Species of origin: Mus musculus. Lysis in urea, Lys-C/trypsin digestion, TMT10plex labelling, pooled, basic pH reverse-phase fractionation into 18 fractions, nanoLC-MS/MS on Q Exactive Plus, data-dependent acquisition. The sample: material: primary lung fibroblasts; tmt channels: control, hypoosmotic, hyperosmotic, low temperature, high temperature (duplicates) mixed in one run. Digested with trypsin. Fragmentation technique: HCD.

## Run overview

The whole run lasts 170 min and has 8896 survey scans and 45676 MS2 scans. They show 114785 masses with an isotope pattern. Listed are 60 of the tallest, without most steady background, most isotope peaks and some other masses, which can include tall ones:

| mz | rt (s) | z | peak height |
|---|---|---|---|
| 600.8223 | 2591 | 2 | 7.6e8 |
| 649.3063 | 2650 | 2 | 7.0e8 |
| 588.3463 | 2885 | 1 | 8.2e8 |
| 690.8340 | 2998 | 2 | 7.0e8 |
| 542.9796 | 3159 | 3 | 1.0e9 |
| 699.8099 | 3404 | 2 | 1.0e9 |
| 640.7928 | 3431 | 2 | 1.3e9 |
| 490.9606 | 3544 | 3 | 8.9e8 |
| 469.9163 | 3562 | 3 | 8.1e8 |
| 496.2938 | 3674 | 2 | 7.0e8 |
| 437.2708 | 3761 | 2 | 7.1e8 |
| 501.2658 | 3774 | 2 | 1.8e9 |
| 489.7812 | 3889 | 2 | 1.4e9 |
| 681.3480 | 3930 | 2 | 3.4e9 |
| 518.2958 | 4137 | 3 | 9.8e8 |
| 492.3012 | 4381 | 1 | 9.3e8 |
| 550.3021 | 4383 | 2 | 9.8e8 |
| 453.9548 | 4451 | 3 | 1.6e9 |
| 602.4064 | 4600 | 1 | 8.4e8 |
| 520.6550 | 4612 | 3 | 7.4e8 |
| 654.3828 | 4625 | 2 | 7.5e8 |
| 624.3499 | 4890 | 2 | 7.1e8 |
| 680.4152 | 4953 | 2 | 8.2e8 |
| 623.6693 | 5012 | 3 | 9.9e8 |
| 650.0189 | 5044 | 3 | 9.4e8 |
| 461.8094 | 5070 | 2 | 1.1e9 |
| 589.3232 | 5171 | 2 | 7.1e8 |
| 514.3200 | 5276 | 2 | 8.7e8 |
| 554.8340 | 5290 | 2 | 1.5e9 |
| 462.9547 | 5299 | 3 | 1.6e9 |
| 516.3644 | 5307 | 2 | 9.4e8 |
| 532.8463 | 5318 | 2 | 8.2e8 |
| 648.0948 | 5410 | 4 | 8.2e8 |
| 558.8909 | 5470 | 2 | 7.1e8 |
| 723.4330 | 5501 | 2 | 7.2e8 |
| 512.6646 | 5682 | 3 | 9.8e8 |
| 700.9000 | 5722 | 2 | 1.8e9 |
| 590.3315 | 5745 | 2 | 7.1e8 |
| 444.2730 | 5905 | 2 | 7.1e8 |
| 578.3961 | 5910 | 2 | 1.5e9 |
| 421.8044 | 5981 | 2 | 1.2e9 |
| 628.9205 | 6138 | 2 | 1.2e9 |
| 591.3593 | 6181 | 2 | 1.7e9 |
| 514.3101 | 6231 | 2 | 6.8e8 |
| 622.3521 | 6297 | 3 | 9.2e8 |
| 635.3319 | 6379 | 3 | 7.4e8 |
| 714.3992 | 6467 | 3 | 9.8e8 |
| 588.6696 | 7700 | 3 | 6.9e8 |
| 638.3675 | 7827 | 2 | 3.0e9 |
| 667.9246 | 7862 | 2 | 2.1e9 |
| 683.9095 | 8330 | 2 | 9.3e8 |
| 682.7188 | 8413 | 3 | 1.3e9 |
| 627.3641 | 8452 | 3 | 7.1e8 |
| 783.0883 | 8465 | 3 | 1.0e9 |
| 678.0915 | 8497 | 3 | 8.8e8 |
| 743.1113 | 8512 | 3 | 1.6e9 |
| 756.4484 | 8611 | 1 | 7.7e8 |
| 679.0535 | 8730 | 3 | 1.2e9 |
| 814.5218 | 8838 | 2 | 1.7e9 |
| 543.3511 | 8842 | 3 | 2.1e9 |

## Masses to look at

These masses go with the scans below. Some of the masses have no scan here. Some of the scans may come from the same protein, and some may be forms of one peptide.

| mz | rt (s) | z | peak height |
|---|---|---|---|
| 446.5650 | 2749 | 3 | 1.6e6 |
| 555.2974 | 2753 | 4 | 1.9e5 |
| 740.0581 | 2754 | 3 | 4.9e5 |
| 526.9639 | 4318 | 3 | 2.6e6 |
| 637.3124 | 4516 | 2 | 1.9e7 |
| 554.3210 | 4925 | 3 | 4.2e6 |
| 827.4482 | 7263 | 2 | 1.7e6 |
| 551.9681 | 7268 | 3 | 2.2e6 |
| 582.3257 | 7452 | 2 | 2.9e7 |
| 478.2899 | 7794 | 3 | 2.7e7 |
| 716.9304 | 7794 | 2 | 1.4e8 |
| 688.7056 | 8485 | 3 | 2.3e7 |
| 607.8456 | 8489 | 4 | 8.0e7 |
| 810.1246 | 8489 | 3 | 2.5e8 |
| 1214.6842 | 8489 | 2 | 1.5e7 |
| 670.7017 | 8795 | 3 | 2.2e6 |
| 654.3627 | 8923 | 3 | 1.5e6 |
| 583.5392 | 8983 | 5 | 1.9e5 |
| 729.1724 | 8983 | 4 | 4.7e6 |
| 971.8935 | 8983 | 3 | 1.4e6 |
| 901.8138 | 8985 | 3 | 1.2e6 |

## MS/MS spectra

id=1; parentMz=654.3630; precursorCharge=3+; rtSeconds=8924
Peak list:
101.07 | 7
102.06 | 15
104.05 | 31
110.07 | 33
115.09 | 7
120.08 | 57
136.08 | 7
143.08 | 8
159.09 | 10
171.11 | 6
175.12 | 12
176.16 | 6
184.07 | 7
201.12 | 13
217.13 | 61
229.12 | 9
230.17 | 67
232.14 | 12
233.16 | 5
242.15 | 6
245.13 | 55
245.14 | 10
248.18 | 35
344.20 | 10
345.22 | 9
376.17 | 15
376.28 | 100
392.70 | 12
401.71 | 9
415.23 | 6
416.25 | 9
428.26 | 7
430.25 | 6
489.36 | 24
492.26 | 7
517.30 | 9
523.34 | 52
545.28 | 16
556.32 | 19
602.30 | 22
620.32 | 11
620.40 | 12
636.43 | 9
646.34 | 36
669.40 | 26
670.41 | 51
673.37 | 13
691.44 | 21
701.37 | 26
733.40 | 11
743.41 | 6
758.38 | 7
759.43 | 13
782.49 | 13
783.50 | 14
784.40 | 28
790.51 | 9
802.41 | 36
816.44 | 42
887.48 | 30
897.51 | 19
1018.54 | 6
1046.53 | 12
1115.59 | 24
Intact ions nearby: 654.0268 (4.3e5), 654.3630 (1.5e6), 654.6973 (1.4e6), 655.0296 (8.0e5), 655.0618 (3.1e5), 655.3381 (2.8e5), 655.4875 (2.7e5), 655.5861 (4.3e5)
Interpreted peaks:
175.12: y1
232.14: y2
345.22: y3
492.26: y4
620.32: y5
733.40: y6
416.25: b1
517.30: b2
646.34: b3
759.43: b4
816.44: b5
887.48: b6
1115.59: b8
428.26: y4-CH4SO
556.32: y5-CH4SO
669.40: y6-CH4SO
782.49: y7-CH4SO
415.23: y7-NH3++
897.51: y8-CH4SO
242.15: int LGA
101.07: imm Q
102.06: imm E
104.05: imm M
159.09: imm W
230.17: intact tag
Best candidate: (tmt)-WTELGALDILQM(ox)LGR
Probability: 0.99
From: U5 small nuclear ribonucleoprotein 200 kDa helicase (Snrnp200, Q6P4T2)

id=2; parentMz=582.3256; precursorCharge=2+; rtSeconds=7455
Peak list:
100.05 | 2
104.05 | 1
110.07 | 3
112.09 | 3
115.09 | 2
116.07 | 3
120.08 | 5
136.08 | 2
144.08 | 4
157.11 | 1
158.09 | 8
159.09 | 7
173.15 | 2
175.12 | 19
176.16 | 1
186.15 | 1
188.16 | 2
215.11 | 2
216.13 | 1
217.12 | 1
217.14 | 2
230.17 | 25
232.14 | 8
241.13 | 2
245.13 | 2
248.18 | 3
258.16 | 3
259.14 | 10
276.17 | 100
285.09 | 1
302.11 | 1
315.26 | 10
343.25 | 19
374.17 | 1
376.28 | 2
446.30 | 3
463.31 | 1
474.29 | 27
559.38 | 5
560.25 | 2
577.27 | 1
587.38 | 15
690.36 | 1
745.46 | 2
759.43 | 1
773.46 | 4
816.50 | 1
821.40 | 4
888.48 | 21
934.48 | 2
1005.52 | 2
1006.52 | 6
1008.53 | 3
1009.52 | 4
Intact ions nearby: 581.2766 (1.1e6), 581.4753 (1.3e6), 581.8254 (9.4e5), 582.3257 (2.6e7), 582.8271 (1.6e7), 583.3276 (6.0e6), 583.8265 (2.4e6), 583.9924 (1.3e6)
Interpreted peaks:
175.12: y1
276.17: y2
577.27: y4
690.36: y5
821.40: y6
343.25: b1
474.29: b2
587.38: b3
773.46: b4
888.48: b5
157.11: y1-H2O
158.09: y1-NH3
258.16: y2-H2O
259.14: y2-NH3
374.17: y3-NH3
560.25: y4-NH3
315.26: a1
446.30: a2
559.38: a3
745.46: a4
217.14: int MI-CO
245.13: int MI
302.11: int WD
104.05: imm M
112.09: imm R-NH3
159.09: imm W
230.17: intact tag
Best candidate: (tmt)-LMIWDTR
Probability: 0.85
Could also be: (tmt)-IMIWDTR, probability 0.10
Leucine and isoleucine cannot be told apart here.
From: Histone-binding protein RBBP7 (Rbbp7, Q60973) (or a close relative)

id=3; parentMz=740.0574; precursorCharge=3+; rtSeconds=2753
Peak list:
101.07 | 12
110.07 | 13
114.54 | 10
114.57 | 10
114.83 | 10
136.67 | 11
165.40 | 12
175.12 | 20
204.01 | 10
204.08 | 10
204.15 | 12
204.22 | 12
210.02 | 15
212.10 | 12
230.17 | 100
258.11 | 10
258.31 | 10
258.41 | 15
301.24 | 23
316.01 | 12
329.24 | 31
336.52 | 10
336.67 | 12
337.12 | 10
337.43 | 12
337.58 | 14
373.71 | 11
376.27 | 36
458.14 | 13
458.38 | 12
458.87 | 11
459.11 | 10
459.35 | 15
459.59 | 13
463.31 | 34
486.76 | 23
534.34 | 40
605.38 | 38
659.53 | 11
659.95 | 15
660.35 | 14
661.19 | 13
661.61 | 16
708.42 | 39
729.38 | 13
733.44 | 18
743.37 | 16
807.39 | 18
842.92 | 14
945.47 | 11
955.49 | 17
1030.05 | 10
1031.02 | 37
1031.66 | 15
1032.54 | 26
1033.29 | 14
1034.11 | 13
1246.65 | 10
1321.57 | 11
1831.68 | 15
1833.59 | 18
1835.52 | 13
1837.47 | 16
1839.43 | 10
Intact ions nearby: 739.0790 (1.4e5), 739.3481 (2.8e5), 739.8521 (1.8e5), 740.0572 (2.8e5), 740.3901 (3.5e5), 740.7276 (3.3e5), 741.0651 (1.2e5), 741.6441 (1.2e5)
Interpreted peaks:
376.27: y1
463.31: y2
534.34: y3
605.38: y4
733.44: y5
1246.65: y10
945.47: y15++
329.24: b1
373.71: b4++
486.76: b6++
743.37: b11++
807.39: b12++
842.92: b13++
955.49: b6-NH3
301.24: a1
101.07: imm Q
230.17: intact tag
Best candidate: (tmt)-VTC(cam)RPEPNSSQQAASK(tmt)
Probability: 0.99
From: Adenomatous polyposis coli protein (Apc, Q61315)

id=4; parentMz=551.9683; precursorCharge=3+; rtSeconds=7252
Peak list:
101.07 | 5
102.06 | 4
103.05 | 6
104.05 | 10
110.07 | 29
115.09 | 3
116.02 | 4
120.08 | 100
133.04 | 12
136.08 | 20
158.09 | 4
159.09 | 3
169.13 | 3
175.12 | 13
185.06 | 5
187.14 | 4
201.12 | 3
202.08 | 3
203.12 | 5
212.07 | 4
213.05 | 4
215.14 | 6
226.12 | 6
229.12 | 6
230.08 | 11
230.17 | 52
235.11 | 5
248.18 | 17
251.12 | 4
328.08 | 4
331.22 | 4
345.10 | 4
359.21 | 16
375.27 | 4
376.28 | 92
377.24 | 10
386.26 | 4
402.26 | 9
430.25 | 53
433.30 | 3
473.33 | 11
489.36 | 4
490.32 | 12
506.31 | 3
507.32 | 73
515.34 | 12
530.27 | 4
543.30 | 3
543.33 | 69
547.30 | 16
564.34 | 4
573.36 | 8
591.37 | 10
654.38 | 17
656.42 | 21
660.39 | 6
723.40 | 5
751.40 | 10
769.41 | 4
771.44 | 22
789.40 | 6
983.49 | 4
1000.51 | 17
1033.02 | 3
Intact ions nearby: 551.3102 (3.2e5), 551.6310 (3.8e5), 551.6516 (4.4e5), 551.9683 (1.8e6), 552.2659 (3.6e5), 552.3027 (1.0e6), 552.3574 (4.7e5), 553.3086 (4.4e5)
Interpreted peaks:
376.28: y1
507.32: y2
654.38: y3
769.41: y4
359.21: b1
430.25: b2
543.33: b3
656.42: b4
771.44: b5
1000.51: b7
751.40: y4-H2O
983.49: b7-NH3
331.22: a1
402.26: a2
515.34: a3
201.12: int LD-CO
202.08: int DN-CO
229.12: int LD
230.08: int DN
345.10: int DND
102.06: imm E
104.05: imm M
120.08: imm F
230.17: intact tag
Best candidate: (tmt)-EAILDNDFMK(tmt)
Probability: 0.99
From: cGMP-dependent protein kinase 1 (Prkg1, P0C605)

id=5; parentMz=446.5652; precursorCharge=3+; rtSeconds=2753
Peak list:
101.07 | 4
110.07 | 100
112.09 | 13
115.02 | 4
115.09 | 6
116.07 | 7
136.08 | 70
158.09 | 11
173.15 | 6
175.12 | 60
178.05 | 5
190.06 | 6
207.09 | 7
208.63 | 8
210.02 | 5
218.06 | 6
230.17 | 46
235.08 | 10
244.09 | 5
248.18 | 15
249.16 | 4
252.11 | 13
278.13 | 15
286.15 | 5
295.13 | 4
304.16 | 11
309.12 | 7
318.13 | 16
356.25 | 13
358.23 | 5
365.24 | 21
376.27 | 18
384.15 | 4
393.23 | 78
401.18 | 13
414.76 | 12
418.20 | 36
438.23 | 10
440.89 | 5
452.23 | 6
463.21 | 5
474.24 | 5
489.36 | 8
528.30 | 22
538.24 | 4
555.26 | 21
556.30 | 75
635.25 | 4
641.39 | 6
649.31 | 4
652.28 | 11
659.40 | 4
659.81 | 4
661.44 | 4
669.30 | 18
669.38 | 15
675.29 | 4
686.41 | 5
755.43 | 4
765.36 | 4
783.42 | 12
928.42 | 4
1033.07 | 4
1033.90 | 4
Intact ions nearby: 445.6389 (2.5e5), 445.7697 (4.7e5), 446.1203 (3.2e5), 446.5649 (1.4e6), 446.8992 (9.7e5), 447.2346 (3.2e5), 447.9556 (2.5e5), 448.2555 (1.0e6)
Interpreted peaks:
175.12: y1
304.16: y2
418.20: y3
555.26: y4
278.13: y4++
669.30: y5
393.23: b1
556.30: b2
669.38: b3
783.42: b4
158.09: y1-NH3
286.15: y2-H2O
401.18: y3-NH3
538.24: y4-NH3
652.28: y5-NH3
765.36: y6-NH3
928.42: y7-NH3
452.23: b5-NH3++
365.24: a1
528.30: a2
641.39: a3
755.43: a4
440.89: prec-NH3+++
244.09: int NE
252.11: int NH
110.07: imm H
112.09: imm R-NH3
136.08: imm Y
230.17: intact tag
Best candidate: (tmt)-YYINHNER
Probability: 0.99
From: Pleckstrin homology domain containing, family A member 5 (Plekha5, E9Q6H8)

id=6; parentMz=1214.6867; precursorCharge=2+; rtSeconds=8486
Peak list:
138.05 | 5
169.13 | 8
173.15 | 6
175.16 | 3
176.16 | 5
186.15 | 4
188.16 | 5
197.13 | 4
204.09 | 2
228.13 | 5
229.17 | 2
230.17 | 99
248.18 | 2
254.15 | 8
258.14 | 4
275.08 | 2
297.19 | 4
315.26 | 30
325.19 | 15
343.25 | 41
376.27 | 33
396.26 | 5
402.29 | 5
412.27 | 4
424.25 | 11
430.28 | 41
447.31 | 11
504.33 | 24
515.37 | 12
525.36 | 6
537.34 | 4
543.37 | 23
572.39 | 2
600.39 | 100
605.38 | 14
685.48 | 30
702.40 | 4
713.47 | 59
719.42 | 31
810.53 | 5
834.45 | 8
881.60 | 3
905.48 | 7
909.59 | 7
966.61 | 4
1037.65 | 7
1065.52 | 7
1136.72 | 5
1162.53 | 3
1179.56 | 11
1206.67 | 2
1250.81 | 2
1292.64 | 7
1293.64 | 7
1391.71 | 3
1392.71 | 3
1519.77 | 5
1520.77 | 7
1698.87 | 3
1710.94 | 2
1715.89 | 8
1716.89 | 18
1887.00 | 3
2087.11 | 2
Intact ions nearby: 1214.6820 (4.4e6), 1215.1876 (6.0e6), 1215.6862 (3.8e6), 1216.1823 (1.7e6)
Interpreted peaks:
376.27: y1
447.31: y2
504.33: y3
605.38: y4
719.42: y5
834.45: y6
905.48: y7
1065.52: y8
1179.56: y9
1292.64: y10
1391.71: y11
1519.77: y13
1715.89: y15
343.25: b1
430.28: b2
543.37: b3
600.39: b4
713.47: b5
810.53: b6
909.59: b7
966.61: b8
1037.65: b9
1136.72: b10
702.40: y5-NH3
1162.53: y9-NH3
1698.87: y15-NH3
412.27: b2-H2O
525.36: b3-H2O
315.26: a1
402.29: a2
515.37: a3
572.39: a4
685.48: a5
881.60: a7
169.13: int PV-CO
197.13: int PV
228.13: int IN
254.15: int PVG
258.14: int SLG
275.08: int NC(cam)
325.19: int PVGA
424.25: int PVGAV
537.34: int PVGAVI
230.17: intact tag
1293.64: y10 13C
1392.71: y11 13C
1520.77: y13 13C
Best candidate: (tmt)-ISLGLPVGAVINC(cam)ADNTGAK(tmt)
Probability: 0.99
From: Large ribosomal subunit protein uL14 (Rpl23, P62830)

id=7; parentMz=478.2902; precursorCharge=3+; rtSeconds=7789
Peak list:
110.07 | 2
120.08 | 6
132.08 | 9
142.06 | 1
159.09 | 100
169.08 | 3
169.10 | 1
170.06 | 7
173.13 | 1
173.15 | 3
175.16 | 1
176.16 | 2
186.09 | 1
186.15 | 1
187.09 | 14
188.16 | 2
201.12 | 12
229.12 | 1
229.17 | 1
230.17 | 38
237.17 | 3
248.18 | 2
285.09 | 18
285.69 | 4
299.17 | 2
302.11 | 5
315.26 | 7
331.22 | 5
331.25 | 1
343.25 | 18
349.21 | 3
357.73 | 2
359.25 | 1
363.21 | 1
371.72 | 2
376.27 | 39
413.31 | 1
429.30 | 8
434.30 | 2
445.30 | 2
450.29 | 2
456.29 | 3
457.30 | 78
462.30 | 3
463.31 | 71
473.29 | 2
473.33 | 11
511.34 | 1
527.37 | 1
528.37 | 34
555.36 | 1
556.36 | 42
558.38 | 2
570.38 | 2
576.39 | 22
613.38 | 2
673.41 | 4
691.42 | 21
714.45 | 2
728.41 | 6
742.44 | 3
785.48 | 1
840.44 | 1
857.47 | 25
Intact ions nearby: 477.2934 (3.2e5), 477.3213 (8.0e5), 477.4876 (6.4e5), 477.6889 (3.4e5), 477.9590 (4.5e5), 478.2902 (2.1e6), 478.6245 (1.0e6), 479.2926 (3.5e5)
Interpreted peaks:
376.27: y1
463.31: y2
576.39: y3
691.42: y4
343.25: b1
457.30: b2
556.36: b3
742.44: b4
857.47: b5
359.25: y1-NH3
445.30: y2-H2O
558.38: y3-H2O
673.41: y4-H2O
840.44: b5-NH3
315.26: a1
429.30: a2
528.37: a3
714.45: a4
173.13: int LS-CO
201.12: int LS
229.12: int DL
302.11: int WD
159.09: imm W
230.17: intact tag
Best candidate: (tmt)-LNVWDLSK(tmt)
Probability: 0.99
From: Histone-binding protein RBBP7 (Rbbp7, Q60973) (or a close relative)

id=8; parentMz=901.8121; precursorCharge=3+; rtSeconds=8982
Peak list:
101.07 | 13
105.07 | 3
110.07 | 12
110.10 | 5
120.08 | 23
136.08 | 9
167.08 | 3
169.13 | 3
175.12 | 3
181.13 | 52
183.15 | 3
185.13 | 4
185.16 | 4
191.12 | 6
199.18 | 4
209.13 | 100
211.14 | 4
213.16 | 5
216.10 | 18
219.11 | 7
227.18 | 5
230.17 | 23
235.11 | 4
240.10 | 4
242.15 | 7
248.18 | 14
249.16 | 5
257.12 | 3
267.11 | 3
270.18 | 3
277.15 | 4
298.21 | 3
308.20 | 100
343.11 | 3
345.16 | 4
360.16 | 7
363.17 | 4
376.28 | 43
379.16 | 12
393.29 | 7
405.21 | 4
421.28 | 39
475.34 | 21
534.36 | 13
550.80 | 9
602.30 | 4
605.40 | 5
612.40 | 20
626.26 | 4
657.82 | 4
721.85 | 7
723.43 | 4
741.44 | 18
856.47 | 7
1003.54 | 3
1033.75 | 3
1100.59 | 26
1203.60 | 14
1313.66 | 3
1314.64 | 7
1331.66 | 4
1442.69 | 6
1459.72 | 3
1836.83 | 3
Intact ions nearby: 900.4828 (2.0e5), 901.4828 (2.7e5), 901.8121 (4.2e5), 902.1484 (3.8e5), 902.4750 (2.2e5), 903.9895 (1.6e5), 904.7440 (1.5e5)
Interpreted peaks: none made
Best candidate: no confident match

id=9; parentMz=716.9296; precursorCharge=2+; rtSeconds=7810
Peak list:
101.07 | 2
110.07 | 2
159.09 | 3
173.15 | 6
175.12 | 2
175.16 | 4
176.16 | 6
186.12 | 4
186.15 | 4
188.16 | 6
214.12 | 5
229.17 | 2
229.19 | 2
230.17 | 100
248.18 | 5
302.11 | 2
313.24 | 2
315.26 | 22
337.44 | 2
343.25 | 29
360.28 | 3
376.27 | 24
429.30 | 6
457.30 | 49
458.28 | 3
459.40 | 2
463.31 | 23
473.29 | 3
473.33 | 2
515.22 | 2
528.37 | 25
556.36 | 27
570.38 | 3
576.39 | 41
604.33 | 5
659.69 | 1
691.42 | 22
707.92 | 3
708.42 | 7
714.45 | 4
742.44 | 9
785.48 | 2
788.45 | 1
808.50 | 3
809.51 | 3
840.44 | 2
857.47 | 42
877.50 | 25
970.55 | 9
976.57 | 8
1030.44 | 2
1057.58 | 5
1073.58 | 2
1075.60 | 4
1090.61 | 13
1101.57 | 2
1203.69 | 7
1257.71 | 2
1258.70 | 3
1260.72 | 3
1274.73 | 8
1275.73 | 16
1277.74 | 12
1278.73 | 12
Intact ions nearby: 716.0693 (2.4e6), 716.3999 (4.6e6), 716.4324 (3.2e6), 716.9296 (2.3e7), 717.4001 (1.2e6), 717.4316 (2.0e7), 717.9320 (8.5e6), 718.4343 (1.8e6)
Same neutral mass as scan 7, in a different charge state and at about the same time. The peaks in common include that scan's b2, b3, b4, b5, y1, y2, y3 and y4.
Interpreted peaks:
376.27: y1
463.31: y2
576.39: y3
691.42: y4
877.50: y5
976.57: y6
1090.61: y7
343.25: b1
457.30: b2
556.36: b3
742.44: b4
857.47: b5
970.55: b6
1057.58: b7
1073.58: y7-NH3
840.44: b5-NH3
315.26: a1
429.30: a2
528.37: a3
714.45: a4
707.92: prec-H2O++
708.42: prec-NH3++
186.12: int NV-CO
214.12: int NV
302.11: int WD
515.22: int NVWD
159.09: imm W
230.17: intact tag
Best candidate: (tmt)-LNVWDLSK(tmt)
Probability: 0.99
From: Histone-binding protein RBBP7 (Rbbp7, Q60973) (or a close relative)

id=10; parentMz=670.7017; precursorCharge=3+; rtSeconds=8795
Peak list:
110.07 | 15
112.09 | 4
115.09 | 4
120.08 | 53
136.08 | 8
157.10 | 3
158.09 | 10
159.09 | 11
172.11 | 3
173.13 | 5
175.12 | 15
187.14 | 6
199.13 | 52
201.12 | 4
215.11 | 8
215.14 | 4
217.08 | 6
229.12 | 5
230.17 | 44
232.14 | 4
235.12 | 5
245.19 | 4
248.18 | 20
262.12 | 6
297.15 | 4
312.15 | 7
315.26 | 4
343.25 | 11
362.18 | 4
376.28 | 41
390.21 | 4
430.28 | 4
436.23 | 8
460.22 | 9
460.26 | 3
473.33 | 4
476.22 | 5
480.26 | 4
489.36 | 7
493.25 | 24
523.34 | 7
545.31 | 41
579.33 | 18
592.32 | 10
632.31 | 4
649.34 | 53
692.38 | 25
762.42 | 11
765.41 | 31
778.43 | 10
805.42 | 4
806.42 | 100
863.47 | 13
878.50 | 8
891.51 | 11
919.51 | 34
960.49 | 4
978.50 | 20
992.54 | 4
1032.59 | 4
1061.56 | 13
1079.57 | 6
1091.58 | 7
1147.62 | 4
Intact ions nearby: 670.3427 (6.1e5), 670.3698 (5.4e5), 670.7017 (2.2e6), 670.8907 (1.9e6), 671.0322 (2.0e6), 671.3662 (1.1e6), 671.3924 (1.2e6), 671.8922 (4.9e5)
Interpreted peaks:
175.12: y1
232.14: y2
436.23: y4
493.25: y5
592.32: y6
649.34: y7
762.42: y8
863.47: y9
978.50: y10
1091.58: y11
343.25: b1
430.28: b2
545.31: b3
692.38: b4
806.42: b5
919.51: b6
1032.59: b7
1147.62: b8
158.09: y1-NH3
215.11: y2-NH3
362.18: y3-NH3
476.22: y5-NH3
632.31: y7-NH3
960.49: y10-H2O
315.26: a1
778.43: a5
891.51: a6
157.10: int GV
187.14: int TL-CO
201.12: int ID-CO
215.14: int TL
217.08: int DT
229.12: int ID
262.12: int FN
112.09: imm R-NH3
120.08: imm F
230.17: intact tag
Best candidate: (tmt)-LSDFNIIDTLGVGGFGR
Probability: 0.99
From: cGMP-dependent protein kinase 1 (Prkg1, P0C605)

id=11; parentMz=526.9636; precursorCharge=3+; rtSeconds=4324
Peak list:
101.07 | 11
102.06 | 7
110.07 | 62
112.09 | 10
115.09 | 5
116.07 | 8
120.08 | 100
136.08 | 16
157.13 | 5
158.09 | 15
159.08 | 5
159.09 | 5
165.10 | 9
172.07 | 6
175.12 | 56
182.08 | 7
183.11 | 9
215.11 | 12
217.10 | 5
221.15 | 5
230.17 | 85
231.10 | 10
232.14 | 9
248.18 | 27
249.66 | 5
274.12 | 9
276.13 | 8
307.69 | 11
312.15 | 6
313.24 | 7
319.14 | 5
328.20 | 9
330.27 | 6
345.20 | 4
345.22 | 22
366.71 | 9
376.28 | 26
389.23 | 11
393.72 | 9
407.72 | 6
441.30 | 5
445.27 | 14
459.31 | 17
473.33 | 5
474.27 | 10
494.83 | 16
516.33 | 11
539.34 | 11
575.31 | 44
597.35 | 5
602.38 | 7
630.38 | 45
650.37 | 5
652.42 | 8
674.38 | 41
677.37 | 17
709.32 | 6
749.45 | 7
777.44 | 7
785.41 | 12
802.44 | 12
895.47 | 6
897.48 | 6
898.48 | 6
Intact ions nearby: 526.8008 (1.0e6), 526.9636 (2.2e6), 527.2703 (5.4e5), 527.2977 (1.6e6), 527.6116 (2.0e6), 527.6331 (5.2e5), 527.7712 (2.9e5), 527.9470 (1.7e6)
Interpreted peaks:
175.12: y1
232.14: y2
345.22: y3
474.27: y4
575.31: y5
674.38: y6
802.44: y7
459.31: b2
516.33: b3
630.38: b4
777.44: b5
389.23: b5++
158.09: y1-NH3
215.11: y2-NH3
328.20: y3-NH3
785.41: y7-NH3
441.30: b2-H2O
221.15: b2-H2O++
249.66: b3-H2O++
330.27: a1
602.38: a4
749.45: a5
159.08: int TG
172.07: int GN
231.10: int TE
276.13: int FQ
319.14: int GNF
101.07: imm Q
102.06: imm E
112.09: imm R-NH3
120.08: imm F
230.17: intact tag
Best candidate: K(tmt)TGNFQVTELGR
Probability: 0.70
Could also be: (tmt)-KTGNFQVTELGR, probability 0.30
The peaks do not settle the modification site.
From: U5 small nuclear ribonucleoprotein 200 kDa helicase (Snrnp200, Q6P4T2)

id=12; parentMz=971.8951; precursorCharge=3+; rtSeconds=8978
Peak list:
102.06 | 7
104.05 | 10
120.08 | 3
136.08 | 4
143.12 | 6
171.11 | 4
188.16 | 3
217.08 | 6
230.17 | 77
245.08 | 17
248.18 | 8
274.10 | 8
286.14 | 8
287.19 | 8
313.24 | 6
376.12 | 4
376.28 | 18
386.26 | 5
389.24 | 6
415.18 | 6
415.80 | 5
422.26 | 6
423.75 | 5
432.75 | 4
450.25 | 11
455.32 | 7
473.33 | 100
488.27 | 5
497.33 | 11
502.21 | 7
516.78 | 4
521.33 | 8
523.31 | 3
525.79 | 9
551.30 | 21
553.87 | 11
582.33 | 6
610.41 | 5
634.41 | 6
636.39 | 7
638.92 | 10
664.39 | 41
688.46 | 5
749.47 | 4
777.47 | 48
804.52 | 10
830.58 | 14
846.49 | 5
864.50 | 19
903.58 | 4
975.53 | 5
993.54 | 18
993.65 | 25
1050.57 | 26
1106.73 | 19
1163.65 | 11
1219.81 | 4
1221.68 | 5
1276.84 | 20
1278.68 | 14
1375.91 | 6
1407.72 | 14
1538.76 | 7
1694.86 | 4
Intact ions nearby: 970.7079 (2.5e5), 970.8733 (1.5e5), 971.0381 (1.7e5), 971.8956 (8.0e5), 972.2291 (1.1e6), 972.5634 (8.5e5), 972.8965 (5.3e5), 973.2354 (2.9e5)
Interpreted peaks:
376.28: y1
473.33: y2
830.58: y3
415.80: y3++
993.65: y4
497.33: y4++
1106.73: y5
553.87: y5++
1219.81: y6
610.41: y6++
1276.84: y7
638.92: y7++
1375.91: y8
688.46: y8++
287.19: b1
450.25: b2
551.30: b3
664.39: b4
777.47: b5
864.50: b6
993.54: b7
1050.57: b8
1163.65: b9
1278.68: b10
1407.72: b11
1538.76: b12
1694.86: b14
455.32: y2-H2O
846.49: b6-H2O
975.53: b7-H2O
422.26: a2
523.31: a3
636.39: a4
749.47: a5
143.12: int GI-CO
171.11: int GI
217.08: int SE
245.08: int DE
274.10: int SEG
286.14: int GID
376.12: int DEM
415.18: int EGID
521.33: int YK(tmt)
634.41: int IYK(tmt)
102.06: imm E
104.05: imm M
136.08: imm Y
230.17: intact tag
Best candidate: (tmt)-GYTLLSEGIDEMVGIIYK(tmt)PK(tmt)
Probability: 0.99
From: U5 small nuclear ribonucleoprotein 200 kDa helicase (Snrnp200, Q6P4T2)

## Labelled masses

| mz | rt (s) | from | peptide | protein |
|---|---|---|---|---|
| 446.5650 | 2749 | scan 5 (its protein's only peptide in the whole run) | (tmt)-YYINHNER | Plekha5 (rests on one peptide) |
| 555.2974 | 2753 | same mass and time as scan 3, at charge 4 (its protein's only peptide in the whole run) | (tmt)-VTC(cam)RPEPNSSQQAASK(tmt) | Apc (rests on one peptide) |
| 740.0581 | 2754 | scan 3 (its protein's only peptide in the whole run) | (tmt)-VTC(cam)RPEPNSSQQAASK(tmt) | Apc (rests on one peptide) |
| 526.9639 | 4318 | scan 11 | K(tmt)TGNFQVTELGR (site uncertain) | Snrnp200 |
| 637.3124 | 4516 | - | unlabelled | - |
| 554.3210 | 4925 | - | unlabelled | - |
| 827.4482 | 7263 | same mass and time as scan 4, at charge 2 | (tmt)-EAILDNDFMK(tmt) | Prkg1 |
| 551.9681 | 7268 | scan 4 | (tmt)-EAILDNDFMK(tmt) | Prkg1 |
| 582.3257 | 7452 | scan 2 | (tmt)-LMIWDTR | Rbbp7 (or a close relative) |
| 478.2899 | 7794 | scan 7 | (tmt)-LNVWDLSK(tmt) | Rbbp7 (or a close relative) |
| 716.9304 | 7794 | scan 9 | (tmt)-LNVWDLSK(tmt) | Rbbp7 (or a close relative) |
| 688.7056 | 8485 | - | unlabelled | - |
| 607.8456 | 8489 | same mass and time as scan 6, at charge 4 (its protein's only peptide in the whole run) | (tmt)-ISLGLPVGAVINC(cam)ADNTGAK(tmt) | Rpl23 (rests on one peptide) |
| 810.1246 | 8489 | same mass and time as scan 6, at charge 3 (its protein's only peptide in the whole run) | (tmt)-ISLGLPVGAVINC(cam)ADNTGAK(tmt) | Rpl23 (rests on one peptide) |
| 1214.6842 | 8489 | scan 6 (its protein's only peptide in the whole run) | (tmt)-ISLGLPVGAVINC(cam)ADNTGAK(tmt) | Rpl23 (rests on one peptide) |
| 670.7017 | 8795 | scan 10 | (tmt)-LSDFNIIDTLGVGGFGR | Prkg1 |
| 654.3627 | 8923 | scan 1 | (tmt)-WTELGALDILQM(ox)LGR | Snrnp200 |
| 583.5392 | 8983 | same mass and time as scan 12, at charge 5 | (tmt)-GYTLLSEGIDEMVGIIYK(tmt)PK(tmt) | Snrnp200 |
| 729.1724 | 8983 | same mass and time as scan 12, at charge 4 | (tmt)-GYTLLSEGIDEMVGIIYK(tmt)PK(tmt) | Snrnp200 |
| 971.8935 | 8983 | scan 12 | (tmt)-GYTLLSEGIDEMVGIIYK(tmt)PK(tmt) | Snrnp200 |
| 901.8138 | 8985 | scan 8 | unlabelled | - |

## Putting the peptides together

- Scans 1, 11 and 12: 3 peptides of U5 small nuclear ribonucleoprotein 200 kDa helicase (Snrnp200, Q6P4T2). These scans cover residues 86-105, 841-855 and 975-986 of its 2136 residues.
- Scans 2, 7 and 9: 2 peptides of Histone-binding protein RBBP7 (Rbbp7, Q60973). These scans cover residues 251-257 and 341-348 of its 425 residues. Each could also come from a close relative.
- Scans 4 and 10: 2 peptides of cGMP-dependent protein kinase 1 (Prkg1, P0C605). These scans cover residues 96-105 and 357-373 of its 671 residues.